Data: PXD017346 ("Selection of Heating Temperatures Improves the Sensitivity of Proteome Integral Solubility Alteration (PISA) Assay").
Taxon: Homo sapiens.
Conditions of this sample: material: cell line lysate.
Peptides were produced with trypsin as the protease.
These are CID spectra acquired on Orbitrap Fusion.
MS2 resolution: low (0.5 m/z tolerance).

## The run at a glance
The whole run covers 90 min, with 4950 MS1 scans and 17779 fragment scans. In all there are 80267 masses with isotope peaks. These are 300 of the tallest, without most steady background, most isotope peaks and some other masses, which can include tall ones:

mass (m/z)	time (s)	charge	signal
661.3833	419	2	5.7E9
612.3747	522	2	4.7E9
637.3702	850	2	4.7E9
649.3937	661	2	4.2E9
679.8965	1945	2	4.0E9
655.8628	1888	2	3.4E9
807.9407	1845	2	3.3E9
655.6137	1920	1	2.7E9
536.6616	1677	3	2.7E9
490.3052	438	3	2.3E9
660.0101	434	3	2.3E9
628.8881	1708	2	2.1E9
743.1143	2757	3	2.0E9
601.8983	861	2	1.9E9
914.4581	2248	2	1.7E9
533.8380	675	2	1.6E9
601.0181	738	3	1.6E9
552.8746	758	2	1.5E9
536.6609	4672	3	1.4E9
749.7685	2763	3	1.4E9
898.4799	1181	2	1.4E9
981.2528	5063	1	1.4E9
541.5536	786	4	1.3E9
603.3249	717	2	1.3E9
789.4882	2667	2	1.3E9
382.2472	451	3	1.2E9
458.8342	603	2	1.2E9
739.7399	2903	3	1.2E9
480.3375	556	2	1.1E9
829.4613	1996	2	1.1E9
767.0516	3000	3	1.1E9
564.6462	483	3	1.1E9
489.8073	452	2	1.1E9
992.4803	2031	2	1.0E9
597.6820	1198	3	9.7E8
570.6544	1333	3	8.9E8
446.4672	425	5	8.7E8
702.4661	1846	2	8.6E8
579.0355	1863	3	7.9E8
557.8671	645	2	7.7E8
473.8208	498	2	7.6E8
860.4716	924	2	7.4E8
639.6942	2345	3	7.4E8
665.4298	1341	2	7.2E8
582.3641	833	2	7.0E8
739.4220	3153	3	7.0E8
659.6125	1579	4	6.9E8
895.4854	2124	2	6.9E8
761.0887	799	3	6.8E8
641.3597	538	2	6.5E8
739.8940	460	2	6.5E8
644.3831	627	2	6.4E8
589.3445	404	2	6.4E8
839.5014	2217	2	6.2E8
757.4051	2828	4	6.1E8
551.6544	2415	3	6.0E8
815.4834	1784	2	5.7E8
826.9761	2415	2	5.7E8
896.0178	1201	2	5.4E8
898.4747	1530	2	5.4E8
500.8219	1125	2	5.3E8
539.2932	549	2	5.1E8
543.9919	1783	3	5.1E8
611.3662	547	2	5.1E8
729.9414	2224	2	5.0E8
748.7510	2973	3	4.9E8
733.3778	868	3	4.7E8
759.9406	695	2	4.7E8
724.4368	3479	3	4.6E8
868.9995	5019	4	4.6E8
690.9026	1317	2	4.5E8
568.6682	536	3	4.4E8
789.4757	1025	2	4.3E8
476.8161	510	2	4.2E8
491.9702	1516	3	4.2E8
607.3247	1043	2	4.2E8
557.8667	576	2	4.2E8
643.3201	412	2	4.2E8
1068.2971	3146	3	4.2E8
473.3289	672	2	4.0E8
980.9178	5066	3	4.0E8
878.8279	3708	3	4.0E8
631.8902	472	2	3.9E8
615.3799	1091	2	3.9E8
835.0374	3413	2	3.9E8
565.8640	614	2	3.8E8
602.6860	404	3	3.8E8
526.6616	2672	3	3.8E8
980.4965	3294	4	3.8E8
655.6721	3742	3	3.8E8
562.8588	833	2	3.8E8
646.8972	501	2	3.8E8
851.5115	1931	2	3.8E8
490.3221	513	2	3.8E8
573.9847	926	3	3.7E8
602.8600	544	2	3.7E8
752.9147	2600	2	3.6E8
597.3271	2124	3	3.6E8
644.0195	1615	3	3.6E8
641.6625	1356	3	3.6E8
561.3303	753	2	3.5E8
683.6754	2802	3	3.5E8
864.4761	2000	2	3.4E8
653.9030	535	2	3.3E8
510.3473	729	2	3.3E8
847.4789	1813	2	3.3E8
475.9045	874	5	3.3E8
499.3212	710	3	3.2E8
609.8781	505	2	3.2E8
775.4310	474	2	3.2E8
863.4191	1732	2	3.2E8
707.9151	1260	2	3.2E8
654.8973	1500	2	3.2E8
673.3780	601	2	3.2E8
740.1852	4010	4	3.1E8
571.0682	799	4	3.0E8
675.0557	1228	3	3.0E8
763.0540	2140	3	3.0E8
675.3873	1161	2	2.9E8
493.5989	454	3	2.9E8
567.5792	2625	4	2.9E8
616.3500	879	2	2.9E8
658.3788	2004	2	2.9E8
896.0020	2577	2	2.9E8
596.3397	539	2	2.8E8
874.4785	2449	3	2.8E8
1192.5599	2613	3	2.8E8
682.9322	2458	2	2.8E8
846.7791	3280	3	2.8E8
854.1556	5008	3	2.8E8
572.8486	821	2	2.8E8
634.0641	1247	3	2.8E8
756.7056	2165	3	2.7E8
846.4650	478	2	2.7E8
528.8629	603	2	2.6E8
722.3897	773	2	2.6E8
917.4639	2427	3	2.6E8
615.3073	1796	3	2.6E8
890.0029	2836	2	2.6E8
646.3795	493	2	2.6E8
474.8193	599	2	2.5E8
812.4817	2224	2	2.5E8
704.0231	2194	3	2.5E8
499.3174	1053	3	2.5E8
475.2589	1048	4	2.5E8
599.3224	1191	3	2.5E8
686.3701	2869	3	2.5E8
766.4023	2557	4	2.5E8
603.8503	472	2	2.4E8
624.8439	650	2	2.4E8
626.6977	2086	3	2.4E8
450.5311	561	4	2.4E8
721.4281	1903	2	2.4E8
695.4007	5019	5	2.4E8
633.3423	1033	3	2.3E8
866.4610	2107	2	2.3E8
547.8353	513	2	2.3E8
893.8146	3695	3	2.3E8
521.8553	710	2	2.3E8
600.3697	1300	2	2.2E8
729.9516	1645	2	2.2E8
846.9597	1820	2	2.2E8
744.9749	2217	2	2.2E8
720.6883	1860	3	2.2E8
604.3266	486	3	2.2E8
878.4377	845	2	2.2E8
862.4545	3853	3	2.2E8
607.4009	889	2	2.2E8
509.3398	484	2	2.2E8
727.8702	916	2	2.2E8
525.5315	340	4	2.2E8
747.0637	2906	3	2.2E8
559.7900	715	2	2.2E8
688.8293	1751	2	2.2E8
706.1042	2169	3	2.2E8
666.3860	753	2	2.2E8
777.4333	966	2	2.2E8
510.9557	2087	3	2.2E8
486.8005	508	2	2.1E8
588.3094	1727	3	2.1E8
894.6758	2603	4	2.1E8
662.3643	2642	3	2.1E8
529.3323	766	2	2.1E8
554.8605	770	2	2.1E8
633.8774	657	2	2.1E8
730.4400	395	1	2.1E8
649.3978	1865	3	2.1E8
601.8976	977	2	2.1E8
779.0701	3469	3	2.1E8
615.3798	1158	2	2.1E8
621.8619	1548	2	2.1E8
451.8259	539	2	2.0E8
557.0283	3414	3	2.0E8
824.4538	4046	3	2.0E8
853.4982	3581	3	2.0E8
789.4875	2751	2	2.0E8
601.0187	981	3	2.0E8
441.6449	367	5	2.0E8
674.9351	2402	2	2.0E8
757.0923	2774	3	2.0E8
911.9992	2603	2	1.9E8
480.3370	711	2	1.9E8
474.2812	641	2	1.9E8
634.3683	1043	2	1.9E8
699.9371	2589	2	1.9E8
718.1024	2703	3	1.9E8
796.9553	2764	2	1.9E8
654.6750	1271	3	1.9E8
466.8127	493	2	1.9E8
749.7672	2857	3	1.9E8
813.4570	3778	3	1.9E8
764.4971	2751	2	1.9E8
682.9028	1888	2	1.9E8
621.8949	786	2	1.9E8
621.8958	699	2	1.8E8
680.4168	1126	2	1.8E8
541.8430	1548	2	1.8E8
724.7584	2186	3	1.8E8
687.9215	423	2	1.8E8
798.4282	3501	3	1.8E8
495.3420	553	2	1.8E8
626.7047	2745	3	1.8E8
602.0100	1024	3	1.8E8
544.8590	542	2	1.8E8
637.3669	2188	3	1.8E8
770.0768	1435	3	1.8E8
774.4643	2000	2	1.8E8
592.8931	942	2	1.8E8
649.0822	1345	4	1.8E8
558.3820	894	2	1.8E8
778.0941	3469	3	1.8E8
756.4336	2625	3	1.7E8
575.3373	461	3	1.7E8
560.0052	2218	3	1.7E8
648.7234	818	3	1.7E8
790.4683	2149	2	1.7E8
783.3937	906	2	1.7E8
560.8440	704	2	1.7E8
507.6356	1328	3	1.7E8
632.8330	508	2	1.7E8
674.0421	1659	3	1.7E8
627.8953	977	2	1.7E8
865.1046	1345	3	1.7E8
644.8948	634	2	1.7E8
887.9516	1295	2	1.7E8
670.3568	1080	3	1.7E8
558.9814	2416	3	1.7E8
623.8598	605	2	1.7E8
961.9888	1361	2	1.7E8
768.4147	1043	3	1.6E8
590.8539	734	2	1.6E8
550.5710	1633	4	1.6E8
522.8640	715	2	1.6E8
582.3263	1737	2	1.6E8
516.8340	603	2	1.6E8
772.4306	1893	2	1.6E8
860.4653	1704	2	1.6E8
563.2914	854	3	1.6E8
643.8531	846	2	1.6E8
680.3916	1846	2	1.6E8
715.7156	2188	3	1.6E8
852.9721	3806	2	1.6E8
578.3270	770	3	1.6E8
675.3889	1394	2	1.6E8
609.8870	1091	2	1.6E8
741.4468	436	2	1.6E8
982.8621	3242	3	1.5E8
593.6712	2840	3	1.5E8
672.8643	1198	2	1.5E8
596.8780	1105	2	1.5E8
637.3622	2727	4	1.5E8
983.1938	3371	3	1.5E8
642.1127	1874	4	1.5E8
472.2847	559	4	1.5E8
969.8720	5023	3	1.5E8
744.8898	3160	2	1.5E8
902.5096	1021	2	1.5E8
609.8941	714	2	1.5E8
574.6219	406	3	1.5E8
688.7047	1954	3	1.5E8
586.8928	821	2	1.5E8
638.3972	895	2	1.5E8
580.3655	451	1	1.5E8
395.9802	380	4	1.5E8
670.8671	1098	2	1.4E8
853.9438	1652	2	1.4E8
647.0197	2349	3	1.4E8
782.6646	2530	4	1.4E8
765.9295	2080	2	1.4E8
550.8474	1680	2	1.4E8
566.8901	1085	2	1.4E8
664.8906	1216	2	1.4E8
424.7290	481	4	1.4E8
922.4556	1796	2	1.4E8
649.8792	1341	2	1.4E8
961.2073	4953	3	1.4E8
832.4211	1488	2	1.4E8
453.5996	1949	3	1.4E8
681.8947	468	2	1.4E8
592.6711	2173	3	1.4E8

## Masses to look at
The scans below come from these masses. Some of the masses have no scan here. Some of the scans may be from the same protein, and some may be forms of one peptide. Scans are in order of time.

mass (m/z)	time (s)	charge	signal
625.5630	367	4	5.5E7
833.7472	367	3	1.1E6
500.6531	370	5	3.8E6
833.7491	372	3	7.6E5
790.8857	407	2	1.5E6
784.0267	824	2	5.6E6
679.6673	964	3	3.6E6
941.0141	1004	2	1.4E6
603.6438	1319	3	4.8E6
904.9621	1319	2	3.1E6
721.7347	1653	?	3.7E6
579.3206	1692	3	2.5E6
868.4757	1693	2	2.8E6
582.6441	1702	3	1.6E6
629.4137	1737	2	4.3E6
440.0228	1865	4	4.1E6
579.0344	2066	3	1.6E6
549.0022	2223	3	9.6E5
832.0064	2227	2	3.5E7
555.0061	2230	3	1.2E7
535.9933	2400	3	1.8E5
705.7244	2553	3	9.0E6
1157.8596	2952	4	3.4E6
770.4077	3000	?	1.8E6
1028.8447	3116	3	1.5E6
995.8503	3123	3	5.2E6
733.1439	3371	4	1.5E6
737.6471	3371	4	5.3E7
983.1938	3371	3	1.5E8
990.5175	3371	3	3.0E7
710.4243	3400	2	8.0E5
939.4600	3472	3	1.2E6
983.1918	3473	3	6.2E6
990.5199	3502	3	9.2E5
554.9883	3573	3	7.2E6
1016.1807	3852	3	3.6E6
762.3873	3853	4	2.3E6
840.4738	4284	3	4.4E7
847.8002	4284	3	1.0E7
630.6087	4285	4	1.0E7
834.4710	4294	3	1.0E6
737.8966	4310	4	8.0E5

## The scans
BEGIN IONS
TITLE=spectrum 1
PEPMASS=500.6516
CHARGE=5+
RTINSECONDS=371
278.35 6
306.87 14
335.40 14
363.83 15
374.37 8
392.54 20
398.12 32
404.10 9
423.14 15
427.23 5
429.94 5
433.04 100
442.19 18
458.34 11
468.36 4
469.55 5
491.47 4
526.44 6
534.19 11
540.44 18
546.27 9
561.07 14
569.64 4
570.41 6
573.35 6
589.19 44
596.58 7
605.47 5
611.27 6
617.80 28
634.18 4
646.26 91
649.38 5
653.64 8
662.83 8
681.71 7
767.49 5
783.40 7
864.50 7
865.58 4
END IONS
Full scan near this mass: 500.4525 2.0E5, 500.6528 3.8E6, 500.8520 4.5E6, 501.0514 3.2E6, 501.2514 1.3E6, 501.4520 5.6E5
Peaks accounted for: y4 = 442.19, y9 = 767.49, y10 +P = 864.50, y10++ = 433.04, y12++ +SQ = 540.44, y13++ +P = 589.19, y14++ +G = 617.80, y15++ +G = 646.26, b4 = 458.34, b6++ +PG = 306.87, b8++ +GG = 363.83, b9 +G = 783.40, b15++ = 605.47, y10 isotope = 865.58
Assignment: [TMT6plex]-GGGGPGGGGPGGGSAGGPSQPPGGGGPGIR, 0.90
Source protein: Far upstream element-binding protein 2 (KHSRP, Q92945)

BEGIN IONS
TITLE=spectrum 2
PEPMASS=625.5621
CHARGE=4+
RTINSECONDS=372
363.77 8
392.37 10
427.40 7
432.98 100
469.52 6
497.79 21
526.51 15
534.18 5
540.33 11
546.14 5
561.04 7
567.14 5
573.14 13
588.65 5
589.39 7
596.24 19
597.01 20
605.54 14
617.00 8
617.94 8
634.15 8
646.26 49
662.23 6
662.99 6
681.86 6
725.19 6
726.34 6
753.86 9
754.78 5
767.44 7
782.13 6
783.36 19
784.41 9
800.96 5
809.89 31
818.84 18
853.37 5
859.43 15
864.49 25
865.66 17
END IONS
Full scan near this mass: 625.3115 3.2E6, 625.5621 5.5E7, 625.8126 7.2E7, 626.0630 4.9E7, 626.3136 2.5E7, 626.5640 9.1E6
The same neutral mass as scan 1, in a different charge state and at about the same time. Recurring here: that scan's b9, b15++, y9, y10, y10++, y12++ and y15++.
Peaks accounted for: y9 = 767.44, y10 +P = 864.49, y10++ = 432.98, y12++ +SQ = 540.33, y15++ +GGP = 646.26, y18++ +GSA = 753.86, y19++ +G = 782.13, b8 = 726.34, b9 +G = 783.36, b9++ = 392.37, b13++ = 526.51, b15++ +SA = 605.54, b16++ +G = 634.15, b20++ = 818.84, y7-NH3 or b15-H2O++ = 596.24, b9 isotope = 784.41, y10 isotope = 865.66
Assignment: [TMT6plex]-GGGGPGGGGPGGGSAGGPSQPPGGGGPGIR, 0.90
Source protein: Far upstream element-binding protein 2 (KHSRP, Q92945)

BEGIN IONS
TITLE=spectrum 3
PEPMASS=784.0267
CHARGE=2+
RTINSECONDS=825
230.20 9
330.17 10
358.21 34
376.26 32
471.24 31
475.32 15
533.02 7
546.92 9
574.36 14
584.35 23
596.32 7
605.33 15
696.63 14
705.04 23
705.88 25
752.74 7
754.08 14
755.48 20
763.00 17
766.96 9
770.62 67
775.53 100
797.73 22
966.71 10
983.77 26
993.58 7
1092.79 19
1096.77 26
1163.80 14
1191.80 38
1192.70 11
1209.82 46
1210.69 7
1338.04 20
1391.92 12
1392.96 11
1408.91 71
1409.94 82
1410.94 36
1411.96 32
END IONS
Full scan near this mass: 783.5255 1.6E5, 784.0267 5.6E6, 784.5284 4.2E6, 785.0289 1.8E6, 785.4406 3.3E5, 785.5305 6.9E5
Peaks accounted for: y1 +K[TMT6plex] = 376.26, y2 +V = 475.32, y3 +V = 574.36, y5 +PV = 770.62, y7 +GR = 983.77, y8 +I = 1096.77, y9 +I = 1209.82, y9++ = 605.33, b1 +[TMT6plex]-Q = 358.21, b2 +I = 471.24, b3 +I = 584.35, b7 = 993.58, b8 +V = 1092.79, b8++ = 546.92, b9 +V = 1191.80, y7-NH3 = 966.71, a1 = 330.17, a9 = 1163.80, b9 isotope = 1192.70, y9 isotope = 1210.69
Assignment: [TMT6plex]-QIIGRPVVVK[TMT6plex], 0.99
Source protein: U6 snRNA-associated Sm-like protein LSm6 (LSM6, P62312)

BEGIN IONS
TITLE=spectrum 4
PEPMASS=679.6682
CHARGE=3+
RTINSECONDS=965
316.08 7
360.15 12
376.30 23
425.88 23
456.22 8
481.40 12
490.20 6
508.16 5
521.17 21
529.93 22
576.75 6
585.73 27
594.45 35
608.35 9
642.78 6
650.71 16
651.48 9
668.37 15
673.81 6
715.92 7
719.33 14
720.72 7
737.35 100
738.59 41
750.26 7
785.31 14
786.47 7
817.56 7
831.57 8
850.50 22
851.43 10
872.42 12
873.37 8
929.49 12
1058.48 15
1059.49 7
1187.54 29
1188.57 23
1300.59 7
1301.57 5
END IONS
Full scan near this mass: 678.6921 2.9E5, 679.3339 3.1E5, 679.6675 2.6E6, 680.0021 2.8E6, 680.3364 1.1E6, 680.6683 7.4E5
Peaks accounted for: y1 +K[TMT6plex] = 376.30, y3 +S[Dehydrated]Y = 608.35, y4 +E = 737.35, y5 +L = 850.50, y5++ = 425.88, b2 +[TMT6plex]-YD = 508.16, b4 +YN = 785.31, b5 +S = 872.42, b6 +G = 929.49, b7 +E = 1058.48, b7++ = 529.93, b8 +E = 1187.54, b8++ = 594.45, b9 +L = 1300.59, b9++ = 650.71, b12++ +ES[Dehydrated]Y = 831.57, y4-H2O = 719.33, y6-H2O++ = 481.40, b6-H2O++ = 456.22, b8-H2O++ or b8-NH3++ = 585.73, precursor-H2O+++ = 673.81, b4 isotope = 786.47, y5 isotope = 851.43, b5 isotope = 873.37, b7 isotope = 1059.49, b8 isotope = 1188.57, b9 isotope = 1301.57
Assignment: [TMT6plex]-YDYNSGEELES[Dehydrated]YK[TMT6plex], 0.65; or [TMT6plex]-YDYNSGEELE[Dehydrated]SYK[TMT6plex], 0.10
Too few site-determining ions to place the modification firmly.
Source protein: Serine-threonine kinase receptor-associated protein (STRAP, Q9Y3F4), if the peptide is right

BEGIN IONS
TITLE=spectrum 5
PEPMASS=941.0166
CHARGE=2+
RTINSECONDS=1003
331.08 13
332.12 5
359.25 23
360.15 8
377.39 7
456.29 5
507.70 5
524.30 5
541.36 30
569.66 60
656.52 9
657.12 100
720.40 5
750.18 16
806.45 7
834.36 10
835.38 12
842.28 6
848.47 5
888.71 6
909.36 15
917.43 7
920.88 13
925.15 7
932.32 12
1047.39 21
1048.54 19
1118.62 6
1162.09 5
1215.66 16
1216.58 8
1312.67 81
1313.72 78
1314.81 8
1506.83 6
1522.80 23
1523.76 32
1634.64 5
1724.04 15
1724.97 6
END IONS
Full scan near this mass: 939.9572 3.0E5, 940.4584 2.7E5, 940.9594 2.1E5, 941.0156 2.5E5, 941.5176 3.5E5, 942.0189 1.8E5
Peaks accounted for: y4 = 750.18, y7 +PAE = 1047.39, y7++ = 524.30, y8 +A = 1118.62, y9 +P = 1215.66, y10 +P = 1312.67, y10++ = 657.12, y12 +PL = 1522.80, b1 +[TMT6plex]-E = 359.25, b2 +P = 456.29, b3 +L = 569.66, b6 +PPA = 834.36, a1 = 331.08, a3 = 541.36, a6 = 806.45, b1 isotope = 360.15, y9 isotope = 1216.58, y10 isotope = 1313.72
Assignment: [TMT6plex]-EPLPPAPAENEMK[TMT6plex], 0.99
Source protein: Rho guanine nucleotide exchange factor 10 (ARHGEF10, O15013)

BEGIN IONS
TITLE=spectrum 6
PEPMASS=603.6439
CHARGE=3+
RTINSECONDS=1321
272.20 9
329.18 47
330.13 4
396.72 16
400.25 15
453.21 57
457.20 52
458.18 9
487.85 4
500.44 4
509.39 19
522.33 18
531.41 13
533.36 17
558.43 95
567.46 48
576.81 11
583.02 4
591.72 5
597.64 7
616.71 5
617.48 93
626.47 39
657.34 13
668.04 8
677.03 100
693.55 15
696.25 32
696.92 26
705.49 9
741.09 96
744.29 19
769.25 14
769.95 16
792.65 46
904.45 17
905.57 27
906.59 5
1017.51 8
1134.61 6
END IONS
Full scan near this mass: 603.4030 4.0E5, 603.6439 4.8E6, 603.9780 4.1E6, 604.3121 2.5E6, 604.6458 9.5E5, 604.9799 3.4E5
Peaks accounted for: y2 +PR = 272.20, y3 +G = 329.18, y4 +A = 400.25, y5 +G = 457.20, y6 +T = 558.43, y7 +V = 657.34, y8 +S = 744.29, y9 +C[Carbamidomethyl] = 904.45, y9++ = 453.21, y10 +I = 1017.51, y10++ = 509.39, b4 = 693.55, b5 +V = 792.65, b5++ = 396.72, b6 +I = 905.57, b7++ +C[Carbamidomethyl] = 533.36, b8++ +S = 576.81, b9++ +V = 626.47, b10++ +T = 677.03, b11++ +G = 705.49, b12++ +A = 741.09, b13++ +G = 769.25, y10-H2O++ = 500.44, b8-H2O = 1134.61, b9-H2O++ = 617.48, b10-H2O++ = 668.04, b11-H2O++ = 696.25, precursor-H2O+++ = 597.64, y5 isotope = 458.18, b6 isotope = 906.59
Assignment: [TMT6plex]-SDNFVIC[Carbamidomethyl]SVTGAGPR, 0.99
Source protein: Biorientation of chromosomes in cell division protein 1-like 1 (BOD1L1, Q8NFC6)

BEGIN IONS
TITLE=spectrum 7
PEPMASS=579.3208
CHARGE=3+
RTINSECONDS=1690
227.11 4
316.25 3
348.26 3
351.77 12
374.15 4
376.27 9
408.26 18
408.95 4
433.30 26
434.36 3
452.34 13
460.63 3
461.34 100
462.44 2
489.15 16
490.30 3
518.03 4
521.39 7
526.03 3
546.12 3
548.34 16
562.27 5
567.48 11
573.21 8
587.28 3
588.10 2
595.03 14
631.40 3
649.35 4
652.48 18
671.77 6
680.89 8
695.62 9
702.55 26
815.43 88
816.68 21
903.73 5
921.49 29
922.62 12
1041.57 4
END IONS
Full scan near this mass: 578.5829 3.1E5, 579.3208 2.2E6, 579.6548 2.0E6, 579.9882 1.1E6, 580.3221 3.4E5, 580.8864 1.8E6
Peaks accounted for: y1 +K[TMT6plex] = 376.27, y2 +G = 433.30, y3 +D = 548.34, y4++ +F = 348.26, y6 +PE = 921.49, y6++ = 461.34, y7++ +L = 518.03, b3 +[TMT6plex]-C[Carbamidomethyl]IQ = 631.40, b4++ +A = 351.77, b5 +L = 815.43, b5++ = 408.26, b7 +PE = 1041.57, b7++ = 521.39, b8++ +F = 595.03, b9++ +D = 652.48, b10++ +G = 680.89, y6-H2O++ = 452.34, b10-H2O++ = 671.77, y2 isotope = 434.36, y6 isotope = 922.62
Assignment: [TMT6plex]-C[Carbamidomethyl]IQALPEFDGK[TMT6plex], 0.99
Source protein: Endoplasmin (HSP90B1, P14625) (or a close relative)

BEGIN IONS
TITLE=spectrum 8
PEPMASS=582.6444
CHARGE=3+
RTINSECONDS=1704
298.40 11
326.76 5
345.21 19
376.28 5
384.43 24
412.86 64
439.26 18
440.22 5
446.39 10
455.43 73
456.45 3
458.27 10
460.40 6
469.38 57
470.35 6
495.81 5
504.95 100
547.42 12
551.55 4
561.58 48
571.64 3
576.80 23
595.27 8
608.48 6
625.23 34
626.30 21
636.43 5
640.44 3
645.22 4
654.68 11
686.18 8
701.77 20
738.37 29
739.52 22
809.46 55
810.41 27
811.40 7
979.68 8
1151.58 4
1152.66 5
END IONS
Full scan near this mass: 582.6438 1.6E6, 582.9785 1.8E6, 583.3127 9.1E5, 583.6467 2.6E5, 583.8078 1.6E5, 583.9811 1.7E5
Peaks accounted for: y3 +YTR = 439.26, y4 +W = 625.23, y5 +L = 738.37, y6 +A = 809.46, y8 +GI = 979.68, y10 +GD = 1151.58, y12++ +LH = 701.77, b1 +[TMT6plex]-N[Deamidated] = 345.21, b2 +L = 458.27, b3 +H = 595.27, b3++ = 298.40, b4++ +G = 326.76, b5++ +D = 384.43, b6++ +G = 412.86, b7++ +I = 469.38, b8++ +A = 504.95, b9++ +L = 561.58, b10++ +W = 654.68, b7-H2O++ = 460.40, b8-H2O++ = 495.81, y6 isotope = 810.41
Assignment: [TMT6plex]-N[Deamidated]LHGDGIALWYTR, 0.98
Source protein: Vesicular integral-membrane protein VIP36 (LMAN2, Q12907)

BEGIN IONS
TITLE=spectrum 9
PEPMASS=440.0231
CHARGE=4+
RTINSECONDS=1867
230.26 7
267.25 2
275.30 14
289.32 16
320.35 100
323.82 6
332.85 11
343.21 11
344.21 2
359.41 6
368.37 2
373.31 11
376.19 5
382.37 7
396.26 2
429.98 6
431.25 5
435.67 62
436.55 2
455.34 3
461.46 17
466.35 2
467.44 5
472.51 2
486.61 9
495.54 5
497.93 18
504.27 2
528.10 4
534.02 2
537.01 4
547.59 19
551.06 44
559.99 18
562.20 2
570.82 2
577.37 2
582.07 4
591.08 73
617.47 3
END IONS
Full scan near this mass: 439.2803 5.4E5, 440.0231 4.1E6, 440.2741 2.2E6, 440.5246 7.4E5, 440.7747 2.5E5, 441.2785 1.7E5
Peaks accounted for: y1 +K[TMT6plex] = 376.19, y2 +Q = 504.27, y3 +I = 617.47, y6++ +LLE[Cation:Na] = 497.93, y7++ +V = 547.59, y8++ +S = 591.08, b1 +[TMT6plex]-L = 343.21, b3 +PH = 577.37, b3++ = 289.32, b4++ +S = 332.85, b5++ +V = 382.37, b7++ +LL = 495.54, b8++ +E[Cation:Na] = 570.82, b5-H2O++ = 373.31, b7-H2O++ = 486.61, precursor-H2O++++ = 435.67
Assignment: [TMT6plex]-LPHSVLLEIQK[TMT6plex] plus a sodium ion in place of a proton (+21.982 Da), site not determined, 0.90
Source protein: Phosphoserine aminotransferase (PSAT1, Q9Y617)

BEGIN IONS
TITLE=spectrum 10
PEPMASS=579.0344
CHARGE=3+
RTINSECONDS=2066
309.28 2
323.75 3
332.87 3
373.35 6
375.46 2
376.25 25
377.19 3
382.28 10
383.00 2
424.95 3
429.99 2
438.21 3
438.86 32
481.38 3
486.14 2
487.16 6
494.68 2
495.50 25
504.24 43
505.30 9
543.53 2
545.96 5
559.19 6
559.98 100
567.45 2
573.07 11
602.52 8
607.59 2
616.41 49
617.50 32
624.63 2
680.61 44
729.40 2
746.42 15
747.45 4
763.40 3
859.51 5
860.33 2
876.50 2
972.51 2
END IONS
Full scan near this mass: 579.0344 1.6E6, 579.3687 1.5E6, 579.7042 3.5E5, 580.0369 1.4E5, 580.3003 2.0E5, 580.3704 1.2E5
Compared with scan 9, this peptide measures about 21.98 Da lighter. Shared peaks include scan 9's b4++, b5++, b7++, y1 and y2. Moved by the same mass, divided by the ion's charge: scan 9's b8++ to 559.98.
Peaks accounted for: y1 +K[TMT6plex] = 376.25, y2 +Q = 504.24, y3++ +I = 309.28, y4 +E = 746.42, y5 +L = 859.51, y6 +L = 972.51, b4++ = 332.87, b5 +V = 763.40, b5++ = 382.28, b6 +L = 876.50, b6++ = 438.86, b7++ +L = 495.50, b8++ +E = 559.98, b9++ +I = 616.41, b10++ +Q = 680.61, b5-H2O++ = 373.35, precursor-H2O+++ = 573.07, y1 isotope = 377.19, y2 isotope = 505.30, y4 isotope = 747.45, y5 isotope = 860.33
Assignment: [TMT6plex]-LPHSVLLEIQK[TMT6plex], 0.99
Source protein: Phosphoserine aminotransferase (PSAT1, Q9Y617)

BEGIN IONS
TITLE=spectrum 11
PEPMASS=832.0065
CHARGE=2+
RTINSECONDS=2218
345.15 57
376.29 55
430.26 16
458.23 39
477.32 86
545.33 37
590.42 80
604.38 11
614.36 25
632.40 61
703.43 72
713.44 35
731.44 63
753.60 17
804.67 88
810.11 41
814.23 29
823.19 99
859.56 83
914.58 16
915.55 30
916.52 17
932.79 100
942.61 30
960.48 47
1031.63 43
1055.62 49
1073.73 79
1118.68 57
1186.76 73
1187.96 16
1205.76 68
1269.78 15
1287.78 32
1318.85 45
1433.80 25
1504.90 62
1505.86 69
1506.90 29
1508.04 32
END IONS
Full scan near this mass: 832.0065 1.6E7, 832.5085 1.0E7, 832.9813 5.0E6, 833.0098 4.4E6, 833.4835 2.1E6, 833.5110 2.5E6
Peaks accounted for: y1 +K[TMT6plex] = 376.29, y2 +T = 477.32, y3 +L = 590.42, y4 +L = 703.43, y5 +T = 804.67, y6 +Q = 932.79, y7 +V = 1031.63, y8 +S = 1118.68, y9 +S = 1205.76, y10 +L = 1318.85, b1 +[TMT6plex]-D = 345.15, b2 +L = 458.23, b3 +S = 545.33, b4 +S = 632.40, b5 +V = 731.44, b6 +Q = 859.56, b7 +T = 960.48, b8 +L = 1073.73, b9 +L = 1186.76, b10 +T = 1287.78, y6-H2O = 914.58, b4-H2O = 614.36, b5-H2O = 713.44, b7-H2O = 942.61, b8-H2O = 1055.62, b10-H2O = 1269.78, a2 = 430.26, a4 = 604.38, precursor-H2O++ = 823.19, b9 isotope = 1187.96
Assignment: [TMT6plex]-DLSSVQTLLTK[TMT6plex], 0.99
Source protein: Spectrin alpha chain, non-erythrocytic 1 (SPTAN1, Q13813)

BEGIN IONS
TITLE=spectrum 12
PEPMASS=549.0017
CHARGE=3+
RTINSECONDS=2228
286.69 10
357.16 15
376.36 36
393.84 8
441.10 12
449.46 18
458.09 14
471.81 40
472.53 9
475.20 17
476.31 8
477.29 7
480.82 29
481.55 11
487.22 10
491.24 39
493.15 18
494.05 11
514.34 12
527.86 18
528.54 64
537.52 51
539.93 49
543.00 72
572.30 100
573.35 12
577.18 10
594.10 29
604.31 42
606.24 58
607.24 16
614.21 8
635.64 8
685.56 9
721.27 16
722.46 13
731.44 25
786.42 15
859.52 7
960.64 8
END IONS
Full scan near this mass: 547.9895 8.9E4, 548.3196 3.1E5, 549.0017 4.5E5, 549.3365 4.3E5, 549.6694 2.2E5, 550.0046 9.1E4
Compared with scan 11, the neutral mass is about 18.02 Da lighter. Shared peaks include that scan's b5, b6, b7 and y1. Shifted by that mass: that scan's y3 to 572.30, y4 to 685.56, y5 to 786.42.
Peaks accounted for: y1 +K[TMT6plex] = 376.36, y3 +LT[Dehydrated] = 572.30, y3++ = 286.69, y4 +L = 685.56, y5 +T = 786.42, y5++ = 393.84, b5 = 731.44, b6 +Q = 859.52, b7 +T = 960.64, b7++ = 480.82, b8++ +L = 537.52, b10++ +LT[Dehydrated] = 635.64, b4-H2O = 614.21, b5-H2O++ = 357.16, b7-H2O++ = 471.81, b8-H2O++ = 528.54, b2 or y6++ = 458.09, b9++ or y9++ = 594.10, precursor-H2O+++ = 543.00, y3 isotope = 573.35
Assignment: [TMT6plex]-DLSSVQTLLT[Dehydrated]K[TMT6plex], 0.85
Source protein: Spectrin alpha chain, non-erythrocytic 1 (SPTAN1, Q13813)

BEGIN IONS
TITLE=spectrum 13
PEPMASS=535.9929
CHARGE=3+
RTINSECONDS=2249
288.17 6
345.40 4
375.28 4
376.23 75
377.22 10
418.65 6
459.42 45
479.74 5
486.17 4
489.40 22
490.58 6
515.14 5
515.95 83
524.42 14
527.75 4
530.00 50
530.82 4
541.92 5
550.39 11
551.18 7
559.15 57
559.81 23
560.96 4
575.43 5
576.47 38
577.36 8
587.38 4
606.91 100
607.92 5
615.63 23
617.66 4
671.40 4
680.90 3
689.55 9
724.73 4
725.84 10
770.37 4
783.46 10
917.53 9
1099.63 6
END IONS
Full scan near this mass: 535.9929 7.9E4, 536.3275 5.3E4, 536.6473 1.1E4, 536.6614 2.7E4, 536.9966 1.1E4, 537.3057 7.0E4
Peaks accounted for: y1 +K[TMT6plex] = 376.23, y2 +L = 489.40, y3 +S = 576.47, y4 +L = 689.55, y4++ = 345.40, y5++ +M[Oxidation] = 418.65, b5 = 770.37, b6 +M[Oxidation] = 917.53, b6++ = 459.42, b7++ +L = 515.95, b8++ +S = 559.15, b9++ +L = 615.63, y4-H2O = 671.40, b8-H2O = 1099.63, b8-H2O++ = 550.39, b9-H2O++ = 606.91, precursor-H2O+++ = 530.00, y1 isotope = 377.22, y2 isotope = 490.58, y3 isotope = 577.36
Assignment: [TMT6plex]-ALELNM[Oxidation]LSLK[TMT6plex], 0.99
Source protein: Phosphoserine aminotransferase (PSAT1, Q9Y617)

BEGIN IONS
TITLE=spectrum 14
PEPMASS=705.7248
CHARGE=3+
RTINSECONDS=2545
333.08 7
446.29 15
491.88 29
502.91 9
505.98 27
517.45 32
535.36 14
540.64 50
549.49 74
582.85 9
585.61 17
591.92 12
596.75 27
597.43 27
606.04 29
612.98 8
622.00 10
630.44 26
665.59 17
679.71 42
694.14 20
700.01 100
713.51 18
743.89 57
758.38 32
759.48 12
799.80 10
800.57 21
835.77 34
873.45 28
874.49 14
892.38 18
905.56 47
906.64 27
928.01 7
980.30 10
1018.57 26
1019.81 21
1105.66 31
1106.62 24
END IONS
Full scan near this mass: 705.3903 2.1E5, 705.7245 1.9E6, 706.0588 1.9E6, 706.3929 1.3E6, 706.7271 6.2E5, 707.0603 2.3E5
Peaks accounted for: y3 +ASR = 333.08, y4 +L = 446.29, y5 +A = 517.45, y6 +I = 630.44, y7 +Q = 758.38, y8 +F = 905.56, y9 +L = 1018.57, y10 +S = 1105.66, y11++ +H = 622.00, b4 = 713.51, b5 +C[Carbamidomethyl] = 873.45, b6++ +H = 505.98, b7++ +S = 549.49, b8++ +L = 606.04, b9++ +F = 679.71, b10++ +Q = 743.89, b12++ +IA = 835.77, b13++ +L = 892.38, b14++ +A = 928.01, y11-H2O++ = 612.98, precursor-H2O+++ = 700.01, y7 isotope = 759.48, b5 isotope = 874.49, y8 isotope = 906.64, y10 isotope = 1106.62
Assignment: [TMT6plex]-EILQC[Carbamidomethyl]HSLFQIALASR, 0.99
Source protein: Rho guanine nucleotide exchange factor 10 (ARHGEF10, O15013)

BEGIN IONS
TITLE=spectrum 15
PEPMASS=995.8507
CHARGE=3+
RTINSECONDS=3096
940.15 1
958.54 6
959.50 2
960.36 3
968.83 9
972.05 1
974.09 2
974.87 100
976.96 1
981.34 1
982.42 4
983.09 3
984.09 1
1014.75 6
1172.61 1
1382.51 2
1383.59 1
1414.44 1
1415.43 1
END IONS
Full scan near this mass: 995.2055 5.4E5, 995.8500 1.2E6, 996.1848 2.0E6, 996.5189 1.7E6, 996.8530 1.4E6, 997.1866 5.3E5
Peaks accounted for: y19++ = 1014.75, b7 = 958.54, b7 isotope = 959.50
Assignment: [TMT6plex]-GTITIQDTGIGM[Oxidation]TQEELVSNLGTIAR with a sodium ion in place of a proton (+21.982 Da); the site is not settled, 0.40
Source protein: Heat shock protein 75 kDa, mitochondrial (TRAP1, Q12931), if the peptide is right

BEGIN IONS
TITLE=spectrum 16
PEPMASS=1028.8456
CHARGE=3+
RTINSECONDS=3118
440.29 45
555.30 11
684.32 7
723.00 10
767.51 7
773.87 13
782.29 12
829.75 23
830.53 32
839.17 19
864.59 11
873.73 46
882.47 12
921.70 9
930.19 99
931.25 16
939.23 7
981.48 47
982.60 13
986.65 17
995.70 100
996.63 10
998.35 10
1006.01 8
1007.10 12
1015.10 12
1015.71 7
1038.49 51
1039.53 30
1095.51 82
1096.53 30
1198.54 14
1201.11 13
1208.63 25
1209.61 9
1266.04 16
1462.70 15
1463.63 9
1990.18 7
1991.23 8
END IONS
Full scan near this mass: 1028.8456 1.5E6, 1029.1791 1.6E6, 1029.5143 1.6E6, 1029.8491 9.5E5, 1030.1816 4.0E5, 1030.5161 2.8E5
Peaks accounted for: y4 = 440.29, y5 +D = 555.30, y6 +E = 684.32, y9 +PEA = 981.48, y10 +G = 1038.49, y11 +G = 1095.51, y12 +L = 1208.63, b5 = 767.51, b8 +GSS = 998.35, b10 +SL = 1198.54, b12 +TY = 1462.70, b13++ +T = 782.29, b14++ +L = 839.17, b15++ +S = 882.47, b16++ +L = 939.23, b17 +L = 1990.18, b17++ = 995.70, b22++ = 1201.11, b23++ +E = 1266.04, b15-H2O++ = 873.73, b16-H2O++ = 930.19, b17-H2O++ = 986.65, b18-H2O++ = 1015.10, y9 isotope = 982.60, y10 isotope = 1039.53, y11 isotope = 1096.53, y12 isotope = 1209.61, b12 isotope = 1463.63, b17 isotope = 1991.23
Assignment: [TMT6plex]-ADSTYGSSSLTYTLSLLGGPEAEDPAPR, 0.90
Source protein: NF-kappa-B inhibitor epsilon (NFKBIE, O00221)

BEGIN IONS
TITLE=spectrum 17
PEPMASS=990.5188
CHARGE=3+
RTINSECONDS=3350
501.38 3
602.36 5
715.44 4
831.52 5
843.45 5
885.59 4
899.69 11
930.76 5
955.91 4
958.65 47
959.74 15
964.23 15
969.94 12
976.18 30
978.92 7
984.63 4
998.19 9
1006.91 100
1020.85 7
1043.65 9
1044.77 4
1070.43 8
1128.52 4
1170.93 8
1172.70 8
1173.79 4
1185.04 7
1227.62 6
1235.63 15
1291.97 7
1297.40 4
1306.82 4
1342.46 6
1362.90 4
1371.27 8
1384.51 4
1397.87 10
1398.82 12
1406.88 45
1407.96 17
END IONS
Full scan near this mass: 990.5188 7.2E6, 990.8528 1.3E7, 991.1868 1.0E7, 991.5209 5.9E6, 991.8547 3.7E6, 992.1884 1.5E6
Peaks accounted for: y8 = 831.52, y10 +LV = 1043.65, y11 +E = 1172.70, y19++ = 1006.91, y24++ = 1291.97, y25++ +T = 1342.46, b3 +[TMT6plex]-GTI = 501.38, b4 +T = 602.36, b5 +I = 715.44, b6 +Q = 843.45, b7 +D = 958.65, b15++ = 899.69, b16++ +E = 964.23, b17++ +L = 1020.85, b18++ +V = 1070.43, b20++ +SN = 1170.93, b24++ = 1362.90, b23-H2O++ = 1297.40, precursor-H2O+++ = 984.63, b7 isotope = 959.74, y10 isotope = 1044.77, y11 isotope = 1173.79
Assignment: [TMT6plex]-GTITIQDTGIGMTQEELVSNLGTIAR and a sodium ion in place of a proton (+21.982 Da), position not fixed by the fragments, 0.40
Source protein: Heat shock protein 75 kDa, mitochondrial (TRAP1, Q12931), if the peptide is right

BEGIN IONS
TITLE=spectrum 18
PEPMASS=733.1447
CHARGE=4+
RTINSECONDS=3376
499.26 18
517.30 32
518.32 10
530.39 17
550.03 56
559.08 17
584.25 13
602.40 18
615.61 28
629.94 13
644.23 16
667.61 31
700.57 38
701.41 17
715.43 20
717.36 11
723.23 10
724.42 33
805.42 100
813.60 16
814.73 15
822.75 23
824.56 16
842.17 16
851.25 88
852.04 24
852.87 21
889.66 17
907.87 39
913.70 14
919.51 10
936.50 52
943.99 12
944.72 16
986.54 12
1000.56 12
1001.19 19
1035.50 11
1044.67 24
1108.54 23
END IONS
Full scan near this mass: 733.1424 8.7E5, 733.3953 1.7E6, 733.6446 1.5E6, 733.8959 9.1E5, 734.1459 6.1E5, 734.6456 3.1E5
Peaks accounted for: -
Assignment: not identified

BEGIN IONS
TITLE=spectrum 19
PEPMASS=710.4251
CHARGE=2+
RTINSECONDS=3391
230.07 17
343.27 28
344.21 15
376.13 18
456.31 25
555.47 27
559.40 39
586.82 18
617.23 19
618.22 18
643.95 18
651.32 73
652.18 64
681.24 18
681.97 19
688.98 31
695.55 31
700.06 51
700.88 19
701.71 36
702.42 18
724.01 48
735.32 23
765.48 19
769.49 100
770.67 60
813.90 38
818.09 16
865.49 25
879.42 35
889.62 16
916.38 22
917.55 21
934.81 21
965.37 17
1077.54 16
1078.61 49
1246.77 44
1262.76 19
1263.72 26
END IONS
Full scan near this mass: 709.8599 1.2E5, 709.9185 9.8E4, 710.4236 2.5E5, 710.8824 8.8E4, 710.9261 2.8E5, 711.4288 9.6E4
Peaks accounted for: y5 = 651.32, y7 +VD = 865.49, y9 +LV = 1077.54, b1 +[TMT6plex]-I = 343.27, b2 +L = 456.31, b3 +V = 555.47, b5 +VD = 769.49, precursor-H2O++ = 701.71, b5 isotope = 770.67
Assignment: [TMT6plex]-ILVVDFLTDR, 0.95
Source protein: DNA repair endonuclease XPF (ERCC4, Q92889)

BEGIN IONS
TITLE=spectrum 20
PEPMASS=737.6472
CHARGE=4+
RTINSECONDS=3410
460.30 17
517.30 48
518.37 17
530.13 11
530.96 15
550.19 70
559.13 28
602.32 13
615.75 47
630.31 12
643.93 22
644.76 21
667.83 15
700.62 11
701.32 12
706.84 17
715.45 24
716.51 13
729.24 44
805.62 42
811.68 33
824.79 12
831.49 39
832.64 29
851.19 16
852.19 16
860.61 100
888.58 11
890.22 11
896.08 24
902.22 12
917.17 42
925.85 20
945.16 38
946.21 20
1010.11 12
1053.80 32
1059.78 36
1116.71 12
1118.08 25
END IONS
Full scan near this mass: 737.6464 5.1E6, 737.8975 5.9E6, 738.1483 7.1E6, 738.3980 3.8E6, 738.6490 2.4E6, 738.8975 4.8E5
Peaks accounted for: y4 = 460.30, y5 +G = 517.30, y6 +L = 630.31, y8 +SN = 831.49, y18++ = 945.16, b4 = 602.32, b9 = 1116.71, b15++ = 888.58, b5 or y13++ = 715.45, y5 isotope = 518.37
Assignment: [TMT6plex]-GTITIQDTGIGMTQEELVSNLGTIAR, 0.90
Source protein: Heat shock protein 75 kDa, mitochondrial (TRAP1, Q12931)

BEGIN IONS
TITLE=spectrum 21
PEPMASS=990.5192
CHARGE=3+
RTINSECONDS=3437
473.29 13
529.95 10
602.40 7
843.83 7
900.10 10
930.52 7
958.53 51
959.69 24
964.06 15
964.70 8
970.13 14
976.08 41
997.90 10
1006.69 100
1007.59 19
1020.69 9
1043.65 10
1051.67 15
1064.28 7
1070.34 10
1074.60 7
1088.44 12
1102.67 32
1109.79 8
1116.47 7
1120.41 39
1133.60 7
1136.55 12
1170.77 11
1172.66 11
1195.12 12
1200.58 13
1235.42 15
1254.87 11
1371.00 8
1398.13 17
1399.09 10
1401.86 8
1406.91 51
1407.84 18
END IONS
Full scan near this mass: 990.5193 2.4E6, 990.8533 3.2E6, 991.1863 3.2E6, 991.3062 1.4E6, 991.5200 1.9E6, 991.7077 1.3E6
Peaks accounted for: y9 = 930.52, y10 +L = 1043.65, y11 +E = 1172.66, y19++ = 1006.69, y20++ +D = 1064.28, y23++ +TIQ = 1235.42, b4 = 602.40, b7 +IQD = 958.53, b9 +TG = 1116.47, b16++ = 964.06, b17++ +L = 1020.69, b18++ +V = 1070.34, b20++ +SN = 1170.77, b25++ = 1398.13, a3 = 473.29, b7 isotope = 959.69
Assignment: [TMT6plex]-GTITIQDTGIGMTQEELVSNLGTIAR plus a sodium ion in place of a proton (+21.982 Da), site not determined, 0.40
Source protein: Heat shock protein 75 kDa, mitochondrial (TRAP1, Q12931), if the peptide is right

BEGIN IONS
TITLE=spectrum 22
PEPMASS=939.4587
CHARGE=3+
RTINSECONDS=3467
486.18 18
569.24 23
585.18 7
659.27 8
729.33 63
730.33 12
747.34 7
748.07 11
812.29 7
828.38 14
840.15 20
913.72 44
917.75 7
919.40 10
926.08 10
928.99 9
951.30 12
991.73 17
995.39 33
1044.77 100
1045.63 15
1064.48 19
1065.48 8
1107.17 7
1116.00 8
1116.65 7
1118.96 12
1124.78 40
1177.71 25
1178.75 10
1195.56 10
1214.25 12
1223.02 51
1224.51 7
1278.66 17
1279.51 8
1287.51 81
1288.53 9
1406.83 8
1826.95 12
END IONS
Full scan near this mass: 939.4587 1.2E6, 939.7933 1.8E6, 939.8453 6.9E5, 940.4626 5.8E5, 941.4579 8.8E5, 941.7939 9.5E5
Peaks accounted for: y5 = 569.24, y6 +C[Carbamidomethyl] = 729.33, y7 +V = 828.38, y8 +Y = 991.73, y10 +GF = 1195.56, b4 = 659.27, b6 +YE = 951.30, b7 +I = 1064.48, b8 +I = 1177.71, b10 +DN = 1406.83, b11++ +S = 747.34, b13++ +QG = 840.15, b14++ +F = 913.72, b15++ +Y = 995.39, b16++ +V = 1044.77, b17++ +C[Carbamidomethyl] = 1124.78, b19++ +PV = 1223.02, b20++ +E = 1287.51, b17-H2O++ or b17-NH3++ = 1116.00, y6 isotope = 730.33, b7 isotope = 1065.48, b8 isotope = 1178.75
Assignment: [TMT6plex]-SQTIYEIIDNSQGFYVC[Carbamidomethyl]PVEPQ, 0.90
Source protein: Phosphoserine aminotransferase (PSAT1, Q9Y617)

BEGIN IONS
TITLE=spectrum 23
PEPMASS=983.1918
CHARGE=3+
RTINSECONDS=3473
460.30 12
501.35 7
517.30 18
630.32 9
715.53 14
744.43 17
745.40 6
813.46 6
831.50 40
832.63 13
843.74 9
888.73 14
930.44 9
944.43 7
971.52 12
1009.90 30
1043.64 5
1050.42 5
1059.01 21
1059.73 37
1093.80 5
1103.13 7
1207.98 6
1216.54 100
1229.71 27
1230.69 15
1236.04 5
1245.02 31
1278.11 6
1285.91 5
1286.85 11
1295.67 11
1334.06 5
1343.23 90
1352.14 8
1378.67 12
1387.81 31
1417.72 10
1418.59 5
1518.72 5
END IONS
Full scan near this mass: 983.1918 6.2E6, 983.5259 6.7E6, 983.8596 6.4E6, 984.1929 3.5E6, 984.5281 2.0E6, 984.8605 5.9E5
The same neutral mass as scan 20, at another charge. Recurring here: that scan's b15++, y4, y5, y6 and y8.
Peaks accounted for: y4 = 460.30, y5 +G = 517.30, y6 +L = 630.32, y7 +N = 744.43, y8 +S = 831.50, y9 +V = 930.44, y10 +L = 1043.64, b3 +[TMT6plex]-GTI = 501.35, b6 +TIQ = 843.74, b10 = 1229.71, b11 +G = 1286.85, b12 +M = 1417.72, b13 +T = 1518.72, b15++ +QE = 888.73, b17++ +EL = 1009.90, b18++ +V = 1059.01, b21++ +SNL = 1216.54, b22++ +G = 1245.02, y8-H2O = 813.46, b19-H2O++ = 1093.80, b5 or y13++ = 715.53, b25-H2O++ or b25-NH3++ = 1378.67, y7 isotope = 745.40, y8 isotope = 832.63, b10 isotope = 1230.69, b12 isotope = 1418.59
Assignment: [TMT6plex]-GTITIQDTGIGMTQEELVSNLGTIAR, 0.99
Source protein: Heat shock protein 75 kDa, mitochondrial (TRAP1, Q12931)

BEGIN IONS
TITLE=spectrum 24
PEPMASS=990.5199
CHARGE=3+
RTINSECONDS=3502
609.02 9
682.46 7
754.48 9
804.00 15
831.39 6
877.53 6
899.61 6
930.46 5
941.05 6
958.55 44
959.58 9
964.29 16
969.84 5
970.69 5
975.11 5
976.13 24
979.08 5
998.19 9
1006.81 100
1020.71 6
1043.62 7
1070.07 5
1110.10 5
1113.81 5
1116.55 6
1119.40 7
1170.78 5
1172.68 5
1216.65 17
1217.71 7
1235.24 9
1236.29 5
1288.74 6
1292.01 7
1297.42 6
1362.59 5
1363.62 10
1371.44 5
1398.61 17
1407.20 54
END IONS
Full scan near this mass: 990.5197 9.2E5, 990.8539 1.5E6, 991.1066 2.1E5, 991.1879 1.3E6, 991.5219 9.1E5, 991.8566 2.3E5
Peaks accounted for: -
Assignment: no reliable match

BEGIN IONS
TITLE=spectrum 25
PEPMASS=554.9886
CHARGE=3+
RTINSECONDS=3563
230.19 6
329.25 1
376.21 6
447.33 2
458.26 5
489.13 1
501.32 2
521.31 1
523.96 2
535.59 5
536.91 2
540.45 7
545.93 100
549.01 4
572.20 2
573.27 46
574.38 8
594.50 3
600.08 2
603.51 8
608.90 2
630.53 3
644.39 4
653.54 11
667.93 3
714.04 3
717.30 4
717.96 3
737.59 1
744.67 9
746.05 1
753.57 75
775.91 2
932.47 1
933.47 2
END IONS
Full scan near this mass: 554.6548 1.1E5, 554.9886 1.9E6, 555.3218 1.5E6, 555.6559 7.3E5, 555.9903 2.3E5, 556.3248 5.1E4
Peaks accounted for: -
Assignment: not identified

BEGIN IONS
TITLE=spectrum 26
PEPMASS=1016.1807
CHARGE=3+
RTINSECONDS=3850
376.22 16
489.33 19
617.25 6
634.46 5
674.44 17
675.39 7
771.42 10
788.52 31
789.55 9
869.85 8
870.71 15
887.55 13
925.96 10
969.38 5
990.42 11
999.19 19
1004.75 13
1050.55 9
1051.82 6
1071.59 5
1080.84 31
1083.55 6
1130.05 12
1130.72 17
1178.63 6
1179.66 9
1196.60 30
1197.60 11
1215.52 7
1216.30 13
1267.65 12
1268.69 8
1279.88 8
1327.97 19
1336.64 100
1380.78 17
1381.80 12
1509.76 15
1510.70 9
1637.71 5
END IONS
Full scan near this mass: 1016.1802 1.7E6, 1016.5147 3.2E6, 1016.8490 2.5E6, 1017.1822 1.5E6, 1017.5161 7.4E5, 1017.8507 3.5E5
Peaks accounted for: y1 +K[TMT6plex] = 376.22, y2 +L = 489.33, y4 +GQ = 674.44, y5 +N = 788.52, y6 +V = 887.55, y7 +Y = 1050.55, y8 +E = 1179.66, y14++ = 925.96, b4 = 675.39, b6 +YM = 969.38, b7 +N = 1083.55, b8 +I = 1196.60, b9 +A = 1267.65, b9++ = 634.46, b10 +L = 1380.78, b11 +E = 1509.76, b12 +Q = 1637.71, b13++ +T = 869.85, b15++ +EE = 999.19, b16++ +Y = 1080.84, b17++ +V = 1130.05, b20++ +NGQ = 1279.88, y5-NH3 = 771.42, b16-H2O++ = 1071.59, b15-H2O++ or b15-NH3++ = 990.42, y5 isotope = 789.55, b8 isotope = 1197.60, b9 isotope = 1268.69, b10 isotope = 1381.80, b11 isotope = 1510.70
Assignment: [TMT6plex]-C[Carbamidomethyl]LDGYMNIALEQTEEYVNGQLK[TMT6plex], 0.99
Source protein: U6 snRNA-associated Sm-like protein LSm6 (LSM6, P62312)

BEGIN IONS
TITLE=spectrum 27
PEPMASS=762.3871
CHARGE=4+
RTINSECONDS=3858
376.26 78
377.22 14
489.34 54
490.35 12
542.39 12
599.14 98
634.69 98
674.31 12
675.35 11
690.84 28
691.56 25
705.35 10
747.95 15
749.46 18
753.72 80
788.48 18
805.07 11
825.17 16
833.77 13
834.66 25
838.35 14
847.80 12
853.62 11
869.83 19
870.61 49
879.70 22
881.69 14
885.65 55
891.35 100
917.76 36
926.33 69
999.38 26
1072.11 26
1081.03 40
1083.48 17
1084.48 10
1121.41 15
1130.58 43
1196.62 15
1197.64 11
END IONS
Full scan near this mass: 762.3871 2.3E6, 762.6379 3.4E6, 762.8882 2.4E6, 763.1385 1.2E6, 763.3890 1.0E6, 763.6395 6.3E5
Same neutral mass as scan 26, at another charge and at about the same time. The peaks in common include scan 26's b8, b13++, b15++, y1, y2, y4, y5 and y14++.
Peaks accounted for: y1 +K[TMT6plex] = 376.26, y2 +L = 489.34, y4 +GQ = 674.31, y5 +N = 788.48, y10++ = 705.35, y12++ +EQ = 833.77, y14++ +AL = 926.33, b5 = 838.35, b7 +MN = 1083.48, b7++ = 542.39, b8 +I = 1196.62, b10++ +AL = 690.84, b13++ +EQT = 869.83, b15++ +EE = 999.38, y13-H2O++ = 881.69, y1 isotope = 377.22, y2 isotope = 490.35, b7 isotope = 1084.48, b8 isotope = 1197.64
Assignment: [TMT6plex]-C[Carbamidomethyl]LDGYMNIALEQTEEYVNGQLK[TMT6plex], 0.90
Source protein: U6 snRNA-associated Sm-like protein LSm6 (LSM6, P62312)

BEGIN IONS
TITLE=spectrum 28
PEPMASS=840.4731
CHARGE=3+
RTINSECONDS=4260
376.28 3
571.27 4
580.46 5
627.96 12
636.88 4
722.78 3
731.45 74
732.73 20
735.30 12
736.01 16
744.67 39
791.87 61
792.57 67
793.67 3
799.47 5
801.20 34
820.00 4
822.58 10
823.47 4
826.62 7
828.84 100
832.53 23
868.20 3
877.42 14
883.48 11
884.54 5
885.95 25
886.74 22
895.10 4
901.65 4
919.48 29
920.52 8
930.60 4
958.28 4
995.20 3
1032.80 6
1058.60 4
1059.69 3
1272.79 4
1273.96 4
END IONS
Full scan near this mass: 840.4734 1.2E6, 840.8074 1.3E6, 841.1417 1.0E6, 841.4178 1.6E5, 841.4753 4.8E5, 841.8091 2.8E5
Peaks accounted for: y1 +K[TMT6plex] = 376.28, y4 +PEE = 731.45, y5 +T = 832.53, y6 +S = 919.48, b5 = 799.47, b6 +M = 930.60, b7 +Q = 1058.60, b9 +TL = 1272.79, b9++ = 636.88, b11++ +NT = 744.67, b12++ +L = 801.20, b14++ +ST = 895.10, b9-H2O++ = 627.96, b11-H2O++ = 735.30, b12-H2O++ = 791.87, b14-H2O++ = 885.95, y6 isotope = 920.52, b7 isotope = 1059.69
Assignment: [TMT6plex]-EITLLMQTLNTLSTPEEK[TMT6plex], 0.99
Source protein: Alpha-taxilin (TXLNA, P40222)

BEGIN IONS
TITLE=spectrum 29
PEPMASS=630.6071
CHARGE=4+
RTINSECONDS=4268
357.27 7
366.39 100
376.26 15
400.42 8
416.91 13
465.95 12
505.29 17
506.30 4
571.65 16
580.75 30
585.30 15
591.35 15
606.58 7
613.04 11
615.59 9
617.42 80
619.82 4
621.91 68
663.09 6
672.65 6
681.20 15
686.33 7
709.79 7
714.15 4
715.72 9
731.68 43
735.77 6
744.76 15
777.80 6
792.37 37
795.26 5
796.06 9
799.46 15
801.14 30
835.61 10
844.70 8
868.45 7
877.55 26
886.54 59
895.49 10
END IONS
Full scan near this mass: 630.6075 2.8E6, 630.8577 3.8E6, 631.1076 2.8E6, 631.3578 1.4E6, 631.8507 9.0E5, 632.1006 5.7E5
The same neutral mass as scan 28, at another charge and at about the same time. The peaks in common include that scan's b5, b11++, b12++, b14++ and y1.
Peaks accounted for: y1 +K[TMT6plex] = 376.26, y2 +E = 505.29, y4++ +PE = 366.39, y5++ +T = 416.91, y10++ = 681.20, y11++ +T = 731.68, b4 = 686.33, b5 +L = 799.46, b6++ +M = 465.95, b11++ = 744.76, b12++ +L = 801.14, b13++ +S = 844.70, b14++ +T = 895.49, b13-H2O++ = 835.61, y2 isotope = 506.30
Assignment: [TMT6plex]-EITLLMQTLNTLSTPEEK[TMT6plex], 0.90
Source protein: Alpha-taxilin (TXLNA, P40222)

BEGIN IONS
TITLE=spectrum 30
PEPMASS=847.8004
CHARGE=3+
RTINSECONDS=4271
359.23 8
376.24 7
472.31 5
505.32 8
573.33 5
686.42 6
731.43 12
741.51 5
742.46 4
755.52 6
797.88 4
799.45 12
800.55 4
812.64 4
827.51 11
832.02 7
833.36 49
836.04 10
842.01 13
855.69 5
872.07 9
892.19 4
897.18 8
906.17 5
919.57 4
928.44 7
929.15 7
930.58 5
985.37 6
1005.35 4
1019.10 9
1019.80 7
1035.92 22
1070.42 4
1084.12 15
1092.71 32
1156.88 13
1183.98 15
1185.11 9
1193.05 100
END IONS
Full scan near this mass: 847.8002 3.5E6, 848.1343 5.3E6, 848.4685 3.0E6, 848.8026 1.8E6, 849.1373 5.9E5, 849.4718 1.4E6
Peaks accounted for: -
Assignment: no reliable match

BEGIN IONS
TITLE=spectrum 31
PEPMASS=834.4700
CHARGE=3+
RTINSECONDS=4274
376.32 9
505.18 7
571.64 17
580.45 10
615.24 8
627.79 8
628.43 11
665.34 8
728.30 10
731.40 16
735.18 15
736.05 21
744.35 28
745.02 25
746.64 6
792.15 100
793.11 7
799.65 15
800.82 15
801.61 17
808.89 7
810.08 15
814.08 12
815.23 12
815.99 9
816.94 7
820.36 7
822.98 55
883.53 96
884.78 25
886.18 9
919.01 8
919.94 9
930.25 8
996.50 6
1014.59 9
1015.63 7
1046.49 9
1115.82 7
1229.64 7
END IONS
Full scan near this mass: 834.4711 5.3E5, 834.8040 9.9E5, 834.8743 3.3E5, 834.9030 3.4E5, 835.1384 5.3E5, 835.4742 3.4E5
Against scan 28, the neutral mass is about 18.01 Da lighter. Shared peaks include scan 28's b5, b11++, b12++, y1 and y4. Moved by the same mass, divided by the ion's charge: scan 28's b14++ to 886.18.
Peaks accounted for: y1 +K[TMT6plex] = 376.32, y4 +PEE = 731.40, y7 +LST[Dehydrated] = 1014.59, y8 +T = 1115.82, y9 +N = 1229.64, y9++ = 615.24, b5 = 799.65, b8++ +MQT = 580.45, b11++ +LNT = 744.35, b12++ +L = 800.82, b14++ +ST[Dehydrated] = 886.18, y6-H2O = 883.53, y7-H2O = 996.50, b12-H2O++ = 792.15
Assignment: [TMT6plex]-EITLLMQTLNTLST[Dehydrated]PEEK[TMT6plex], 0.60; or [TMT6plex]-EITLLMQTLNTLS[Dehydrated]TPEEK[TMT6plex], 0.20
Too few site-determining ions to place the modification firmly.
Source protein: Alpha-taxilin (TXLNA, P40222)

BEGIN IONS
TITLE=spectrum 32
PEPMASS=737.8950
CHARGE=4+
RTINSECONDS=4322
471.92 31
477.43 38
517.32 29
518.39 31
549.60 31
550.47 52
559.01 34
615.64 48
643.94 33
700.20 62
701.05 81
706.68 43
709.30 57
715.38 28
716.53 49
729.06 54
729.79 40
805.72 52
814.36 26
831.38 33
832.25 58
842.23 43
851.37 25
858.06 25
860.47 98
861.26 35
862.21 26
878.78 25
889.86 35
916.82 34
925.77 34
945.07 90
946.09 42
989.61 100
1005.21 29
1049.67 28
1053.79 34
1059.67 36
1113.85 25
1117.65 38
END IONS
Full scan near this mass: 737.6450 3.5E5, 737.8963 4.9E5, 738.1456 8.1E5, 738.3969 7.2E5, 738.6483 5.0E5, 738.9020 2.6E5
Peaks accounted for: y5 = 517.32, y8 +SNL = 831.38, y17++ = 916.82, y18++ +G = 945.07, b8 = 1059.67, y8-NH3 = 814.36, b5 or y13++ = 715.38, y16-H2O++ or y16-NH3++ = 851.37
Assignment: [TMT6plex]-GTITIQDTGIGMTQEELVSNLGTIAR as its M+1 isotope, 0.50; or [TMT6plex]-GTITIQDTGIGMTQEELVSN[Deamidated]LGTIAR, 0.05
Source protein: Heat shock protein 75 kDa, mitochondrial (TRAP1, Q12931), if the peptide is right

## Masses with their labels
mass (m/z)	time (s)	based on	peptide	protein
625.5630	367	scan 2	[TMT6plex]-GGGGPGGGGPGGGSAGGPSQPPGGGGPGIR	KHSRP
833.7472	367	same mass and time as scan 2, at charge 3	[TMT6plex]-GGGGPGGGGPGGGSAGGPSQPPGGGGPGIR	KHSRP
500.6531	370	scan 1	[TMT6plex]-GGGGPGGGGPGGGSAGGPSQPPGGGGPGIR	KHSRP
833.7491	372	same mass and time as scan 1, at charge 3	[TMT6plex]-GGGGPGGGGPGGGSAGGPSQPPGGGGPGIR	KHSRP
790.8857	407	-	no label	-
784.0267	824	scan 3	[TMT6plex]-QIIGRPVVVK[TMT6plex]	LSM6
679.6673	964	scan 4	[TMT6plex]-YDYNSGEELES[Dehydrated]YK[TMT6plex] (uncertain)	STRAP, if the peptide is right
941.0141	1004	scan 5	[TMT6plex]-EPLPPAPAENEMK[TMT6plex]	ARHGEF10
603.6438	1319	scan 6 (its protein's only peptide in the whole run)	[TMT6plex]-SDNFVIC[Carbamidomethyl]SVTGAGPR	BOD1L1 (rests on one peptide)
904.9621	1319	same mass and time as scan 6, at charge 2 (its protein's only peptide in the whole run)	[TMT6plex]-SDNFVIC[Carbamidomethyl]SVTGAGPR	BOD1L1 (rests on one peptide)
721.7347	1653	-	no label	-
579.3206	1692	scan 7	[TMT6plex]-C[Carbamidomethyl]IQALPEFDGK[TMT6plex]	HSP90B1 (or a close relative)
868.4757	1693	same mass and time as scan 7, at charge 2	[TMT6plex]-C[Carbamidomethyl]IQALPEFDGK[TMT6plex]	HSP90B1 (or a close relative)
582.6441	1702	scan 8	[TMT6plex]-N[Deamidated]LHGDGIALWYTR	LMAN2
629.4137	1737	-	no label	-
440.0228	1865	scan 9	[TMT6plex]-LPHSVLLEIQK[TMT6plex] and a sodium ion in place of a proton (+21.982 Da), position not fixed by the fragments	PSAT1
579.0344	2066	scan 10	[TMT6plex]-LPHSVLLEIQK[TMT6plex]	PSAT1
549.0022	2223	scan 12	[TMT6plex]-DLSSVQTLLT[Dehydrated]K[TMT6plex]	SPTAN1
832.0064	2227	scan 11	[TMT6plex]-DLSSVQTLLTK[TMT6plex]	SPTAN1
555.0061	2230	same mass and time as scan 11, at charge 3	[TMT6plex]-DLSSVQTLLTK[TMT6plex]	SPTAN1
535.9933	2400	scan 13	[TMT6plex]-ALELNM[Oxidation]LSLK[TMT6plex]	PSAT1
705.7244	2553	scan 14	[TMT6plex]-EILQC[Carbamidomethyl]HSLFQIALASR	ARHGEF10
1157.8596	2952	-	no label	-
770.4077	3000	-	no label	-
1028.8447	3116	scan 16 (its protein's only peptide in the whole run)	[TMT6plex]-ADSTYGSSSLTYTLSLLGGPEAEDPAPR	NFKBIE (rests on one peptide)
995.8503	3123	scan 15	[TMT6plex]-GTITIQDTGIGM[Oxidation]TQEELVSNLGTIAR with a sodium ion in place of a proton (+21.982 Da); the site is not settled (only a guess)	TRAP1, if the peptide is right
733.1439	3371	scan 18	no label	-
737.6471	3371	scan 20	[TMT6plex]-GTITIQDTGIGMTQEELVSNLGTIAR	TRAP1
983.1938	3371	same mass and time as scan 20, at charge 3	[TMT6plex]-GTITIQDTGIGMTQEELVSNLGTIAR	TRAP1
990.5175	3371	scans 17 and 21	[TMT6plex]-GTITIQDTGIGMTQEELVSNLGTIAR plus a sodium ion in place of a proton (+21.982 Da), site not determined (only a guess)	TRAP1, if the peptide is right
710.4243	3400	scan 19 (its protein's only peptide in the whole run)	[TMT6plex]-ILVVDFLTDR	ERCC4 (rests on one peptide)
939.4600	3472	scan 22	[TMT6plex]-SQTIYEIIDNSQGFYVC[Carbamidomethyl]PVEPQ	PSAT1
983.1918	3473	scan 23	[TMT6plex]-GTITIQDTGIGMTQEELVSNLGTIAR	TRAP1
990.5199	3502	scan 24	no label	-
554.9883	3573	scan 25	no label	-
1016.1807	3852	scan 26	[TMT6plex]-C[Carbamidomethyl]LDGYMNIALEQTEEYVNGQLK[TMT6plex]	LSM6
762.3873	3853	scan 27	[TMT6plex]-C[Carbamidomethyl]LDGYMNIALEQTEEYVNGQLK[TMT6plex]	LSM6
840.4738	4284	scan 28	[TMT6plex]-EITLLMQTLNTLSTPEEK[TMT6plex]	TXLNA
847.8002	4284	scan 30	no label	-
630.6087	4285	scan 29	[TMT6plex]-EITLLMQTLNTLSTPEEK[TMT6plex]	TXLNA
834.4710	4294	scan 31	[TMT6plex]-EITLLMQTLNTLST[Dehydrated]PEEK[TMT6plex] (site uncertain)	TXLNA
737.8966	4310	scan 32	[TMT6plex]-GTITIQDTGIGMTQEELVSNLGTIAR as its M+1 isotope (uncertain)	TRAP1, if the peptide is right

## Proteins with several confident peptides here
- Scans 3, 26 and 27: 2 peptides of U6 snRNA-associated Sm-like protein LSm6 (LSM6, P62312). These scans cover residues 14-23 and 36-57 of its 80 residues.
- Scans 5 and 14: 2 peptides of Rho guanine nucleotide exchange factor 10 (ARHGEF10, O15013). These scans cover residues 29-41 and 473-488 of its 1369 residues.
- Scans 9, 10, 13 and 22: 3 peptides of Phosphoserine aminotransferase (PSAT1, Q9Y617). These scans cover residues 17-27, 275-296 and 324-333 of its 370 residues.